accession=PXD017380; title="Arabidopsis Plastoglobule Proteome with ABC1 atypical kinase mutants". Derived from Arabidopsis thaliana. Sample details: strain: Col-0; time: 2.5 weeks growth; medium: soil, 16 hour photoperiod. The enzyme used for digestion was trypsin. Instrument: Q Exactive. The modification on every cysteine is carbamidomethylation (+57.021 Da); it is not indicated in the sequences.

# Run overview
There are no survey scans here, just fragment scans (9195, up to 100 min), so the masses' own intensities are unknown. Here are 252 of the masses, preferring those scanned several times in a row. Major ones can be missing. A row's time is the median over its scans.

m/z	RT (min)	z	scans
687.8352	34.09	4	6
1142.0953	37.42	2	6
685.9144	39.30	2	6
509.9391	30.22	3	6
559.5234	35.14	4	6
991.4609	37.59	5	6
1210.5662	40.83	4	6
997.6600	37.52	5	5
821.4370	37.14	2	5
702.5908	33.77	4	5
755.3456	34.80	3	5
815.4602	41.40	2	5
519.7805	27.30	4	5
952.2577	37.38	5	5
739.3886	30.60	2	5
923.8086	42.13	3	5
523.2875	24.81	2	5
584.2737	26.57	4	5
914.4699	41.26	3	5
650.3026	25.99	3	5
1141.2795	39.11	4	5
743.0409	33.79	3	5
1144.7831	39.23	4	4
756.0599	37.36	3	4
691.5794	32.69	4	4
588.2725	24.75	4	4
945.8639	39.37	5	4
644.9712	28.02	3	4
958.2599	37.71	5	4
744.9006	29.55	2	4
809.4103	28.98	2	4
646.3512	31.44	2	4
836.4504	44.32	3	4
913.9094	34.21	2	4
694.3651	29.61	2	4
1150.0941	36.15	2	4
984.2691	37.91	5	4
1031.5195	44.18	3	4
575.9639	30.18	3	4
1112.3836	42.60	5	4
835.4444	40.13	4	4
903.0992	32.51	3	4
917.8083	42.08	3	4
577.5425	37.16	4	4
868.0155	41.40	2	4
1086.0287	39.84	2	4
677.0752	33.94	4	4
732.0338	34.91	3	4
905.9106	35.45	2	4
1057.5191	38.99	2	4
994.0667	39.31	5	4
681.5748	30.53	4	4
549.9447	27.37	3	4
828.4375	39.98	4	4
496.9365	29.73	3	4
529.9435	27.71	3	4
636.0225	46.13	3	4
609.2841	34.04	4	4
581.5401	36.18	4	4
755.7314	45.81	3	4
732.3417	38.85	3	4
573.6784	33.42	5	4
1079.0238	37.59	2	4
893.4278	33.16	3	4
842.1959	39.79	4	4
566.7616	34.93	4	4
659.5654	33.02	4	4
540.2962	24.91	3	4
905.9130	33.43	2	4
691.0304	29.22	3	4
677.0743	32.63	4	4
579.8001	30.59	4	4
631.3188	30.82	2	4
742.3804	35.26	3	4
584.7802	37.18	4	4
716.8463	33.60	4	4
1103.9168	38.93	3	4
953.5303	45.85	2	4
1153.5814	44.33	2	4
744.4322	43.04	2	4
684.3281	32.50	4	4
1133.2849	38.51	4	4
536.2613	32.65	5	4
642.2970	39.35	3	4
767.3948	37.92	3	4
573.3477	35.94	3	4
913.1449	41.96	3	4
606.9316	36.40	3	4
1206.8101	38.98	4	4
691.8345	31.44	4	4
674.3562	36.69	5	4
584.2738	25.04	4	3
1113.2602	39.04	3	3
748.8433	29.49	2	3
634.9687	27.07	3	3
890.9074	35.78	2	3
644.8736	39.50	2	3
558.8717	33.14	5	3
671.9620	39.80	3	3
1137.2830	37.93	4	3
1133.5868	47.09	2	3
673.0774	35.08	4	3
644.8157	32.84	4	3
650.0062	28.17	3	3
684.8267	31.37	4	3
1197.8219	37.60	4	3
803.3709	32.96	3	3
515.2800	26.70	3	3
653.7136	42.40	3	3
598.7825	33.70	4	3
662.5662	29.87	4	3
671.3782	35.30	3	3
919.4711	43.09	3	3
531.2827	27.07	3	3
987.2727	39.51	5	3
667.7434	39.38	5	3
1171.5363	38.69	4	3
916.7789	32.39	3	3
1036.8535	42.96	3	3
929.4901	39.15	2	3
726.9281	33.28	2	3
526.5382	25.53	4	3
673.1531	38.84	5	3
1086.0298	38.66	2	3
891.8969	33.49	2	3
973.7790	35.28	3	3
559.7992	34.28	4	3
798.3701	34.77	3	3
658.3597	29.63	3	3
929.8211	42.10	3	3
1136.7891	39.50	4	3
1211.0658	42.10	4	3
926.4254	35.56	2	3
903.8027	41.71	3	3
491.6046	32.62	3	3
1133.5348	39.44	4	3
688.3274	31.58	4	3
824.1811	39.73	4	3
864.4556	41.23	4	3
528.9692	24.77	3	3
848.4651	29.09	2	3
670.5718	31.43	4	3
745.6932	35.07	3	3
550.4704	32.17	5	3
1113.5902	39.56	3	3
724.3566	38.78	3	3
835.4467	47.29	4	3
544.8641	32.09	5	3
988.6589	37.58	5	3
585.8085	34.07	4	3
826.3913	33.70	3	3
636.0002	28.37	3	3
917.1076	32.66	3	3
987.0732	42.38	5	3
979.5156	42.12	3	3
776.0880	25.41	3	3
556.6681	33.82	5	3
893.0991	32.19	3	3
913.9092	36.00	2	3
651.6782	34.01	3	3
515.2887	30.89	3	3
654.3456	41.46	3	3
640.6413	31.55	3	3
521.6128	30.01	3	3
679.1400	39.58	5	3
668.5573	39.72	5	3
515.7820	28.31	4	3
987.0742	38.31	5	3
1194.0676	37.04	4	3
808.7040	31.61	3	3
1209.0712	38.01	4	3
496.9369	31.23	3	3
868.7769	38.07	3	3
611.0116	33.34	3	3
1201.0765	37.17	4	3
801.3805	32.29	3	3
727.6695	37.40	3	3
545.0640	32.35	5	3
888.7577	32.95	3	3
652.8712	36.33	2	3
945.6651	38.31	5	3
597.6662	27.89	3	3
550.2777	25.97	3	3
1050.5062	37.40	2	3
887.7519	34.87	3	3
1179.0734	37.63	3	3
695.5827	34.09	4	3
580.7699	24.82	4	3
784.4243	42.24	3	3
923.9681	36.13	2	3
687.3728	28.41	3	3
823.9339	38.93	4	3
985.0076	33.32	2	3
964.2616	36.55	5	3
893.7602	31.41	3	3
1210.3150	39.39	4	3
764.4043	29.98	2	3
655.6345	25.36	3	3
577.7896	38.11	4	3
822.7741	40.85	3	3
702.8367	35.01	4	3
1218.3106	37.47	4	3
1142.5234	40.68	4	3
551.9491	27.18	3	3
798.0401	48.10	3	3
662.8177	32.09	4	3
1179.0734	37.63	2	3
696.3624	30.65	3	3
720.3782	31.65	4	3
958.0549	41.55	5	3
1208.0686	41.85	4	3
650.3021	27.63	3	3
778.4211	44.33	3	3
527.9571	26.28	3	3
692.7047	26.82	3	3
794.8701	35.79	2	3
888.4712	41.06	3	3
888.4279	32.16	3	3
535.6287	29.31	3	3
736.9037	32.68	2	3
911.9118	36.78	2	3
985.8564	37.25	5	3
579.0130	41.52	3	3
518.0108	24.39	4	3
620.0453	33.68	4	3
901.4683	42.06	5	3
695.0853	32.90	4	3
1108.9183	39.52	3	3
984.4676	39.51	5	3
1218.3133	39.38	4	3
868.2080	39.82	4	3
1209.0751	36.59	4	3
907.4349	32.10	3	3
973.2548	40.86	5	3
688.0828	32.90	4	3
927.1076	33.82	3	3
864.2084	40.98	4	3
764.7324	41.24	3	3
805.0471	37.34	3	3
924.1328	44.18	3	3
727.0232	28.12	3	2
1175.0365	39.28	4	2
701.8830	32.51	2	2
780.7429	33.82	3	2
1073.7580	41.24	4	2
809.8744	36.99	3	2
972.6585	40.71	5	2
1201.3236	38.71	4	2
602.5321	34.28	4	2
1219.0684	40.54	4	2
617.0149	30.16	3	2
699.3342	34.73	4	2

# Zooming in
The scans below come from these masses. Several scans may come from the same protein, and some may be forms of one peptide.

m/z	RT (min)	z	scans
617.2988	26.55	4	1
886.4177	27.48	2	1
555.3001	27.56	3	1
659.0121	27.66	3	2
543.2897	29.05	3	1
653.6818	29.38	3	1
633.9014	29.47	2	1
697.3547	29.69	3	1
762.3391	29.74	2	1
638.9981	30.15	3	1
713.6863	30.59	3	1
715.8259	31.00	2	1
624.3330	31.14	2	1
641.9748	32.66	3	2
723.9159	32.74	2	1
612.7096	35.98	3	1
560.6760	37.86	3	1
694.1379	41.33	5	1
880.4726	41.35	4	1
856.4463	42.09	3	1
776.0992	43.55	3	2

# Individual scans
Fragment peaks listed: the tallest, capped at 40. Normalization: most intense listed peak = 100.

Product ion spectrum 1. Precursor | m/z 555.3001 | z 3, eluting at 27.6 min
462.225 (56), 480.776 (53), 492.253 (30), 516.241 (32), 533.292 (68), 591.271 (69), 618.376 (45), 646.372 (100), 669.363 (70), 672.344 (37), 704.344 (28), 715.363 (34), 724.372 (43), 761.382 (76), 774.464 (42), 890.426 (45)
Likeliest peptide: YRNVIKEGLEASER [confident]
Source protein: TSK-associating protein 1 (TSA1, F4ICX9)
Identified fragments:
b5 646.372
y7 761.382
y5 591.271
b4 533.292
y4 462.225
b8²⁺ 480.776
y8 890.426
a5 618.376
b6 774.464
b12-NH3²⁺ 672.344
y6 704.344

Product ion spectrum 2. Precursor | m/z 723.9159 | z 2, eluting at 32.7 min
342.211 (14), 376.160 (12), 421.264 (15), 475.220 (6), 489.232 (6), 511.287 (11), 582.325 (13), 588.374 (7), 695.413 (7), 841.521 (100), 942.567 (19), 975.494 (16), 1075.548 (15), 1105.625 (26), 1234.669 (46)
Likeliest peptide: VIEYTPGVSAVAIK [fairly confident]
Source protein: 3-hydroxyacyl-[acyl-carrier-protein] dehydratase (At2g22230, Q9SIE3)
Identified fragments:
y9 841.521
y12 1234.669
y11 1105.625
y10 942.567
y9²⁺ 421.264
int(PGVSAV) 511.287
y6 588.374

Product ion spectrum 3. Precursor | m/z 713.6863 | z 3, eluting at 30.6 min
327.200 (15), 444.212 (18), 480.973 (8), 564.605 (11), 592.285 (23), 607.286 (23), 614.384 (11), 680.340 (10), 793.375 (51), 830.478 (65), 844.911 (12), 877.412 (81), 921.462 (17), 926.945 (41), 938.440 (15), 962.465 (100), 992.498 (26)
Likeliest peptide: SKAVSETSDELAKWYGPDR [fairly confident]
Source protein: Chlorophyll a-b binding protein CP26, chloroplastic (LHCB5, Q9XF89)
Identified fragments:
y17²⁺ 962.465
y15²⁺ 877.412
y6 793.375
y16²⁺ 926.945
y8 992.498
y5 607.286
b9-H2O²⁺ 444.212
y7 921.462

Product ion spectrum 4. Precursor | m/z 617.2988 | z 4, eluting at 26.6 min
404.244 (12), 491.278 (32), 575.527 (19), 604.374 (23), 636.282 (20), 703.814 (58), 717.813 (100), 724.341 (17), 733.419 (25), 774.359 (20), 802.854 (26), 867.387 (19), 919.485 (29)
Likeliest peptide: KTDSIENSSHDGYLGEELSKEK [fairly confident]
Source protein: hypothetical protein (AT9943_LOCUS6242, A0A7G2E8P3)
Identified fragments:
b13²⁺ 717.813
y4 491.278
y8 919.485
b15²⁺ 802.854
y6 733.419
y5 604.374
b12²⁺ 636.282
b14²⁺ 774.359
b16²⁺ 867.387
y3 404.244

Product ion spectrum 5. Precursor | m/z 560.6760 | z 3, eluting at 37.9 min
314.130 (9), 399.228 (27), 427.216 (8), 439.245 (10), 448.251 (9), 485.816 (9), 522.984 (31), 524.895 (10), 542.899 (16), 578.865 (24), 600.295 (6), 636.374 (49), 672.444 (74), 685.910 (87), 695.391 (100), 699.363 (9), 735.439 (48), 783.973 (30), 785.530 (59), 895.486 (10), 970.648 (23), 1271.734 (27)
Likeliest peptide: LPVVDADGKLIGILTR [confident]
Source protein: CBS domain-containing protein CBSX2, chloroplastic (CBSX2, Q9C5D0)
Identified fragments:
y13²⁺ 685.910
y6 672.444
y7 785.530
y12²⁺ 636.374
y14²⁺ 735.439
y15³⁺ 522.984
y15²⁺ 783.973
y12 1271.734
y11²⁺ 578.865
y9 970.648
b9-H2O²⁺ 439.245
b9 895.486
b9²⁺ 448.251

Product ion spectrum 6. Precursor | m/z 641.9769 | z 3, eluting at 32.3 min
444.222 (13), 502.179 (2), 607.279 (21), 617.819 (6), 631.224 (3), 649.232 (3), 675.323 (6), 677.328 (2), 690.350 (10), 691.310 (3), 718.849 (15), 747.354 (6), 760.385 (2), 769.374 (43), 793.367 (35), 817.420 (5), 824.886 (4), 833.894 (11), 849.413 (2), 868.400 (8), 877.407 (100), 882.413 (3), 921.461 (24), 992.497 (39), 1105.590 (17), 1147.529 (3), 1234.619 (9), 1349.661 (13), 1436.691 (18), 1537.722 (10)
Compared with scan 3, this peptide measures about 215.13 Da lighter. Shared peaks include scan 3's y5, y6, y7, y8 and y15²⁺.
Likeliest peptide: AVSETSDELAKWYGPDR [confident]
Source protein: Chlorophyll a-b binding protein CP26, chloroplastic (LHCB5, Q9XF89)
Identified fragments:
y15²⁺ 877.407
b14²⁺ 769.374
y8 992.497
y6 793.367
y7 921.461
y5 607.279
y12 1436.691
y9 1105.590
y12²⁺ 718.849
y4 444.222
y11 1349.661
y14²⁺ 833.894
b14 1537.722
y10 1234.619
y15-H2O²⁺ 868.400
y11²⁺ 675.323
y10²⁺ 617.819
y14-H2O²⁺ 824.886

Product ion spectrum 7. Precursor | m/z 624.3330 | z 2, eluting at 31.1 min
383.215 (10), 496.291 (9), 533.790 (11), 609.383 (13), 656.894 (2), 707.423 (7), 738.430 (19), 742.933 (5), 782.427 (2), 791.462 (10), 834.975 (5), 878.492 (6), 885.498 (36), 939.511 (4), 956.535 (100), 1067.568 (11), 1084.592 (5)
Likeliest peptide: YQAFELIHAR [confident]
Source protein: Chlorophyll a-b binding protein CP26, chloroplastic (LHCB5, Q9XF89)
Identified fragments:
y8 956.535
y7 885.498
y6 738.430
y5 609.383
y9-H2O²⁺ 533.790
y9-NH3 1067.568
y3 383.215
y4 496.291
y9 1084.592
y8-NH3 939.511

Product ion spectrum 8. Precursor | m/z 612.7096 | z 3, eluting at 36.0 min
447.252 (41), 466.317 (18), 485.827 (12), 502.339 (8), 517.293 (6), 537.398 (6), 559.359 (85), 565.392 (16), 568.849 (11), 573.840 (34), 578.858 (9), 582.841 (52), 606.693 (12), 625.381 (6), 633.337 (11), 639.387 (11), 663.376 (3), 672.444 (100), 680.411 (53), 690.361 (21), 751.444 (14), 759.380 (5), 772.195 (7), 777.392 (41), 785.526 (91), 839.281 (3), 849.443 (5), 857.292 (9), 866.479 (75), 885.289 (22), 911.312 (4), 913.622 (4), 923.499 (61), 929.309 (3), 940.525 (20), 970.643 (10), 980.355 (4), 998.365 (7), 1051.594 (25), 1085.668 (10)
Relative to scan 5, this peptide measures about 156.10 Da heavier. Recurring here: scan 5's y6, y7, y9 and y11²⁺. Shifted by that mass: that scan's b9 to 1051.594 (b10 here).
Likeliest peptide: RLPVVDADGKLIGILTR [confident]
Source protein: CBS domain-containing protein CBSX2, chloroplastic (CBSX2, Q9C5D0)
Identified fragments:
y6 672.444
y7 785.526
y5 559.359
b8 866.479
b9 923.499
b6 680.411
b11²⁺ 582.841
b11-H2O²⁺ 573.840
b10 1051.594
b4 466.317
b5 565.392
b7 751.444
y9²⁺ 485.827
b12²⁺ 639.387
y10 1085.668
y9 970.643
y11²⁺ 578.858
y4 502.339
b10-H2O²⁺ 517.293
b8-NH3 849.443
y8 913.622
b6-NH3 663.376

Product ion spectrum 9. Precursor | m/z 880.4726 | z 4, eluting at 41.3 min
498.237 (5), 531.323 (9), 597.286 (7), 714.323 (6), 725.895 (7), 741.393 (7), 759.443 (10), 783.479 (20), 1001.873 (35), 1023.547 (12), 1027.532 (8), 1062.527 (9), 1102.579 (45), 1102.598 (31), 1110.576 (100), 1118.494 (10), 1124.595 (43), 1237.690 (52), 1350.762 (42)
Likeliest peptide: TISSQPPLKFSLPADNAQSWLLTTYLDKDIR [tentative]
Source protein: Probable plastid-lipid-associated protein 2, chloroplastic (PAP2, O49629), if the peptide is right
Identified fragments:
y19²⁺ 1110.576
y10 1237.690
y9 1124.595
y11 1350.762
y8 1023.547
y6 759.443
y4 531.323
b6-NH3 597.286
b14-NH3²⁺ 725.895

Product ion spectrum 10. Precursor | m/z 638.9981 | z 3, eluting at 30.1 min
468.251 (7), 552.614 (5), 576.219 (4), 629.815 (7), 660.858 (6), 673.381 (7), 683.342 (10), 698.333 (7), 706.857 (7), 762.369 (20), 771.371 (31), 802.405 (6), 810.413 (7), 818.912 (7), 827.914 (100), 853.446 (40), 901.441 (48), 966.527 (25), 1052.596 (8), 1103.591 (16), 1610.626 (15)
Likeliest peptide: IFLEDGHHIGISQSYAK [confident]
Source protein: Aspartate aminotransferase, mitochondrial (ASP1, P46643)
Identified fragments:
y15²⁺ 827.914
y16²⁺ 901.441
y8 853.446
y14²⁺ 771.371
y9 966.527
y14-H2O²⁺ 762.369
y10 1103.591
y6 683.342
y4 468.251
y13-NH3²⁺ 698.333
y15-H2O²⁺ 818.912
y13²⁺ 706.857

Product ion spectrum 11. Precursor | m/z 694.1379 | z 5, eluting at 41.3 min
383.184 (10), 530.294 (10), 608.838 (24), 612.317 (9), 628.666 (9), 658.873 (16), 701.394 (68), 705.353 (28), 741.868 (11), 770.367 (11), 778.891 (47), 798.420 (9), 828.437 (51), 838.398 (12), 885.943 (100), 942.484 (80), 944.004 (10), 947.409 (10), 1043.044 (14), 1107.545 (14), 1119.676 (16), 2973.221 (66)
Likeliest peptide: VQYDPKECSFESLLDVFWNRHDPTTLNR [fairly confident]
Source protein: Peptide methionine sulfoxide reductase A4, chloroplastic (MSR4, P54150)
Identified fragments:
y14²⁺ 885.943
y15²⁺ 942.484
y6 701.394
y13²⁺ 828.437
y12²⁺ 778.891
y11²⁺ 705.353
y12-NH3²⁺ 770.367
y10²⁺ 612.317
y15³⁺ 628.666
y7-H2O 798.420

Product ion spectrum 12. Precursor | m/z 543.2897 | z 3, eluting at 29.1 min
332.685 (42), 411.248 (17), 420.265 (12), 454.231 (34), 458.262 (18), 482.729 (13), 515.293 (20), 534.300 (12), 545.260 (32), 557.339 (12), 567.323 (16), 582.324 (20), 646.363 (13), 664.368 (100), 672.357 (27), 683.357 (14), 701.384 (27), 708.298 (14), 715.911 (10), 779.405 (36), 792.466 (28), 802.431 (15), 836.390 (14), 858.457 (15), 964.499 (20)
Likeliest peptide: KKYPGGAFDPLGYSK [fairly confident]
Source protein: Chlorophyll a-b binding protein 6, chloroplastic (LHCA1, Q01667)
Identified fragments:
y6 664.368
y6²⁺ 332.685
y7 779.405
y4 454.231
b9 964.499
y5 567.323
y6-H2O 646.363
b3 420.265

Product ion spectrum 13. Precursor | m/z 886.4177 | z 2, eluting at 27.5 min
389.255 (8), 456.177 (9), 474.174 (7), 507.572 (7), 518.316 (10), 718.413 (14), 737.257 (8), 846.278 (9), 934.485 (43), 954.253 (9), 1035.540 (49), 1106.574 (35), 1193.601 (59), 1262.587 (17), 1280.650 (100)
Likeliest peptide: SSTSESSATSETVETLR [fairly confident]
Source protein: TSK-associating protein 1 (TSA1, F4ICX9)
Identified fragments:
y12 1280.650
y11 1193.601
y9 1035.540
y8 934.485
y10 1106.574
y6 718.413
y3 389.255

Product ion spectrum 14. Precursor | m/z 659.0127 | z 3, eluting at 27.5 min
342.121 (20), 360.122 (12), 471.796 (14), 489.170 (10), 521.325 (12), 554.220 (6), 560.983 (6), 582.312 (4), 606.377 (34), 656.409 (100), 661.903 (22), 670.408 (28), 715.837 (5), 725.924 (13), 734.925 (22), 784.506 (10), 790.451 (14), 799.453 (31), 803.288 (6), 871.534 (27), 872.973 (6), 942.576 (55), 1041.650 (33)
Likeliest peptide: ETM[Oxidation]EEQGLVASKPVAITR [confident]
Source protein: Uncharacterized protein At4g13200, chloroplastic (At4g13200, Q8LDV3)
Identified fragments:
y6 656.409
y9 942.576
y12²⁺ 606.377
y10 1041.650
y15²⁺ 799.453
y13²⁺ 670.408
y8 871.534
y13-NH3²⁺ 661.903
y14²⁺ 734.925
y9²⁺ 471.796
y15-H2O²⁺ 790.451
y14-H2O²⁺ 725.924
y10²⁺ 521.325
b3-H2O 360.122
y7 784.506
b4-H2O 489.170
y16²⁺ 872.973
b7-H2O 803.288
y16³⁺ 582.312

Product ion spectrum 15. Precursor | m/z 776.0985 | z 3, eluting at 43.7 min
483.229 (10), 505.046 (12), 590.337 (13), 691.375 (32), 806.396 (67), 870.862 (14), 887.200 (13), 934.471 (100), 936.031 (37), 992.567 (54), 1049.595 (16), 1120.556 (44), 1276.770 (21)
Likeliest peptide: IDLNPIRGLLTSVQDTASSVAR [fairly confident]
Source protein: Probable plastid-lipid-associated protein 2, chloroplastic (PAP2, O49629)
Identified fragments:
y9 934.471
y8 806.396
y11 1120.556
y18²⁺ 936.031
y7 691.375
y20²⁺ 1049.595
y6 590.337

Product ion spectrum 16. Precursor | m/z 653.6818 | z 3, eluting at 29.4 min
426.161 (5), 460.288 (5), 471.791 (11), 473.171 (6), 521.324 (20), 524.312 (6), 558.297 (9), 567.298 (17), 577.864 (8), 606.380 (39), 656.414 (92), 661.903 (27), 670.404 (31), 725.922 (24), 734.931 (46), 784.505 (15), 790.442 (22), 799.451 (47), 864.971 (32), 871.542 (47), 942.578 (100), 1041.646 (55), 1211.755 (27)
Relative to scan 14, the neutral mass is about 15.99 Da lighter. The peaks in common include scan 14's y9, y9²⁺, y10, y10²⁺, y12²⁺, y13²⁺, y14²⁺ and y15²⁺. Shifted by that mass, divided by the ion's charge: that scan's y16²⁺ to 864.971.
Likeliest peptide: ETMEEQGLVASKPVAITR [confident]
Source protein: Uncharacterized protein At4g13200, chloroplastic (At4g13200, Q8LDV3)
Identified fragments:
y9 942.578
y6 656.414
y10 1041.646
y15²⁺ 799.451
y8 871.542
y14²⁺ 734.931
y12²⁺ 606.380
y16²⁺ 864.971
y13²⁺ 670.404
y13-NH3²⁺ 661.903
y12 1211.755
y14-H2O²⁺ 725.922
y15-H2O²⁺ 790.442
y10²⁺ 521.324
y7 784.505
y9²⁺ 471.791
y11²⁺ 577.864
b4-H2O 473.171
y4 460.288

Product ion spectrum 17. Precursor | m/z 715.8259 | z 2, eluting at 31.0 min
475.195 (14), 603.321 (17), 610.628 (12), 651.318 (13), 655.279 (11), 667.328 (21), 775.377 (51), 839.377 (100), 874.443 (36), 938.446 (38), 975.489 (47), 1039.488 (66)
Likeliest peptide: NGGYTVGDFM[Oxidation]TPR [fairly confident]
Source protein: CBS domain-containing protein CBSX2, chloroplastic (CBSX2, Q9C5D0)
Identified fragments:
y7 839.377
y9 1039.488
y7-CH4SO 775.377
y9-CH4SO 975.489
y8 938.446
y8-CH4SO 874.443
y5 667.328
y5-CH4SO 603.321
b5-H2O 475.195

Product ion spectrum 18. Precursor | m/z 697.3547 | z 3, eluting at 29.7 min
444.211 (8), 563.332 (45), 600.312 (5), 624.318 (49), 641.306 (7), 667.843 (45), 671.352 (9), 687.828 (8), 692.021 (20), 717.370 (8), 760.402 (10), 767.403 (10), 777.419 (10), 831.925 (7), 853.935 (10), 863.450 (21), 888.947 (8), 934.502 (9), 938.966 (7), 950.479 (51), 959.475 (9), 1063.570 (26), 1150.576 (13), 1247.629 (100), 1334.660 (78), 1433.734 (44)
Likeliest peptide: NVTNEVVSPSEEEIPYKR [fairly confident]
Source protein: hypothetical protein (AT9943_LOCUS6242, A0A7G2E8P3)
Identified fragments:
y10 1247.629
y11 1334.660
y10²⁺ 624.318
y4 563.332
y12 1433.734
y9 1150.576
y7 934.502
int(VTNE) 444.211
y12²⁺ 717.370
y16²⁺ 938.966

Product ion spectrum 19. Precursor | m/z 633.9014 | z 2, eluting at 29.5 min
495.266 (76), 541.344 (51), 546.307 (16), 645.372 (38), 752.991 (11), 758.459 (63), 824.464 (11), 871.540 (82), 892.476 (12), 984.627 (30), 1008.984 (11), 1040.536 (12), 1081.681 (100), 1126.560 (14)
Likeliest peptide: GKPLLIVNVASR [confident]
Source protein: Putative glutathione peroxidase 7, chloroplastic (GPX7, Q9SZ54)
Identified fragments:
y10 1081.681
y8 871.540
y7 758.459
y10²⁺ 541.344
y6 645.372
y9 984.627
y5 546.307

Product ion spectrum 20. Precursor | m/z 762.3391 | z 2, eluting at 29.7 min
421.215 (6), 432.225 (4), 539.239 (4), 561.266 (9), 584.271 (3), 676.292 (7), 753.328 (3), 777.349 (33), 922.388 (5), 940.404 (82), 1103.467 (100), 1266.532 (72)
Likeliest peptide: SGIYYYTDEQER [confident]
Source protein: Peptide methionine sulfoxide reductase A4, chloroplastic (MSR4, P54150)
Identified fragments:
y8 1103.467
y7 940.404
y9 1266.532
y4 561.266
y5 676.292
b4 421.215
y7-H2O 922.388
y3 432.225
p-H2O²⁺ 753.328
b5 584.271

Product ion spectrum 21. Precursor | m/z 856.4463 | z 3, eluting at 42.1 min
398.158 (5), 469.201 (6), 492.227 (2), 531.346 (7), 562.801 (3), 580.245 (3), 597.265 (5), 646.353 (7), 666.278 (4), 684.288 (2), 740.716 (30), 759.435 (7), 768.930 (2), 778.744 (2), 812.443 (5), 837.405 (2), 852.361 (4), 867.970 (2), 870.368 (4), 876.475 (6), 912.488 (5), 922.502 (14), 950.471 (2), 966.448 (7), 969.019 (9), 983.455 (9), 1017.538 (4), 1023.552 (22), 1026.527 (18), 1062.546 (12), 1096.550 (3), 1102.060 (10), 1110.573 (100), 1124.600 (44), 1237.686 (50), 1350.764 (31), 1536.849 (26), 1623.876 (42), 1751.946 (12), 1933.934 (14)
Likeliest peptide: FSLPADNAQSWLLTTYLDKDIR [confident]
Source protein: Probable plastid-lipid-associated protein 2, chloroplastic (PAP2, O49629)
Identified fragments:
y19²⁺ 1110.573
y10 1237.686
y9 1124.600
y13 1623.876
y11 1350.764
y19³⁺ 740.716
y12 1536.849
y8 1023.552
y17²⁺ 1026.527
y7 922.502
y14 1751.946
y19-NH3²⁺ 1102.060
y16²⁺ 969.019
y5 646.353
y6 759.435
y14²⁺ 876.475
int(PADNAQ) 597.265
y13²⁺ 812.443
y9²⁺ 562.801
y12²⁺ 768.930
y14-NH3²⁺ 867.970

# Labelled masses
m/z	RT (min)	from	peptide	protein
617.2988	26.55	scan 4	KTDSIENSSHDGYLGEELSKEK	hypothetical protein (A0A7G2E8P3)
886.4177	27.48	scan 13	SSTSESSATSETVETLR	TSA1
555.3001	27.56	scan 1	YRNVIKEGLEASER	TSA1
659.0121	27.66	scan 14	ETM[Oxidation]EEQGLVASKPVAITR	At4g13200
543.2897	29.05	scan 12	KKYPGGAFDPLGYSK	LHCA1
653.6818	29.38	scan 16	ETMEEQGLVASKPVAITR	At4g13200
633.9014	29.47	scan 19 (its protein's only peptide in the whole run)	GKPLLIVNVASR	GPX7 (rests on one peptide)
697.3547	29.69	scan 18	NVTNEVVSPSEEEIPYKR	hypothetical protein (A0A7G2E8P3)
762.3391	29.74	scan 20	SGIYYYTDEQER	MSR4
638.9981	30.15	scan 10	IFLEDGHHIGISQSYAK	ASP1
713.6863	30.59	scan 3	SKAVSETSDELAKWYGPDR	LHCB5
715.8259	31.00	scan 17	NGGYTVGDFM[Oxidation]TPR	CBSX2
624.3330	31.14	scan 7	YQAFELIHAR	LHCB5
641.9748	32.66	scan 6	AVSETSDELAKWYGPDR	LHCB5
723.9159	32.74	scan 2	VIEYTPGVSAVAIK	3-hydroxyacyl-[acyl-carrier-protein] dehydratase (Q9SIE3)
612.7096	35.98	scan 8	RLPVVDADGKLIGILTR	CBSX2
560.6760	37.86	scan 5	LPVVDADGKLIGILTR	CBSX2
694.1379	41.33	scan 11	VQYDPKECSFESLLDVFWNRHDPTTLNR	MSR4
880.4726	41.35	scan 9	TISSQPPLKFSLPADNAQSWLLTTYLDKDIR (uncertain)	PAP2, if the peptide is right
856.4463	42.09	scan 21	FSLPADNAQSWLLTTYLDKDIR	PAP2
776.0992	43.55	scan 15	IDLNPIRGLLTSVQDTASSVAR	PAP2

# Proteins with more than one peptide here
- Scans 1 and 13: 2 peptides of TSK-associating protein 1 (TSA1, F4ICX9). These scans cover residues 563-579 and 626-639 of its 759 residues.
- Scans 3, 6 and 7: 3 peptides of Chlorophyll a-b binding protein CP26, chloroplastic (LHCB5, Q9XF89). These scans cover residues 49-67 and 110-119 of its 280 residues.
- Scans 4 and 18: 2 peptides of hypothetical protein (AT9943_LOCUS6242, A0A7G2E8P3). These scans cover residues 1091-1108 and 1166-1187 of its 2004 residues.
- Scans 5, 8 and 17: 3 peptides of CBS domain-containing protein CBSX2, chloroplastic (CBSX2, Q9C5D0). These scans cover residues 74-86 and 204-220 of its 238 residues.
- Scans 11 and 20: 2 peptides of Peptide methionine sulfoxide reductase A4, chloroplastic (MSR4, P54150). These scans cover residues 147-174 and 185-196 of its 258 residues.
- Scans 15 and 21: 2 peptides of Probable plastid-lipid-associated protein 2, chloroplastic (PAP2, O49629). These scans cover residues 236-257 and 267-288 of its 310 residues. Scan 9 may belong here too.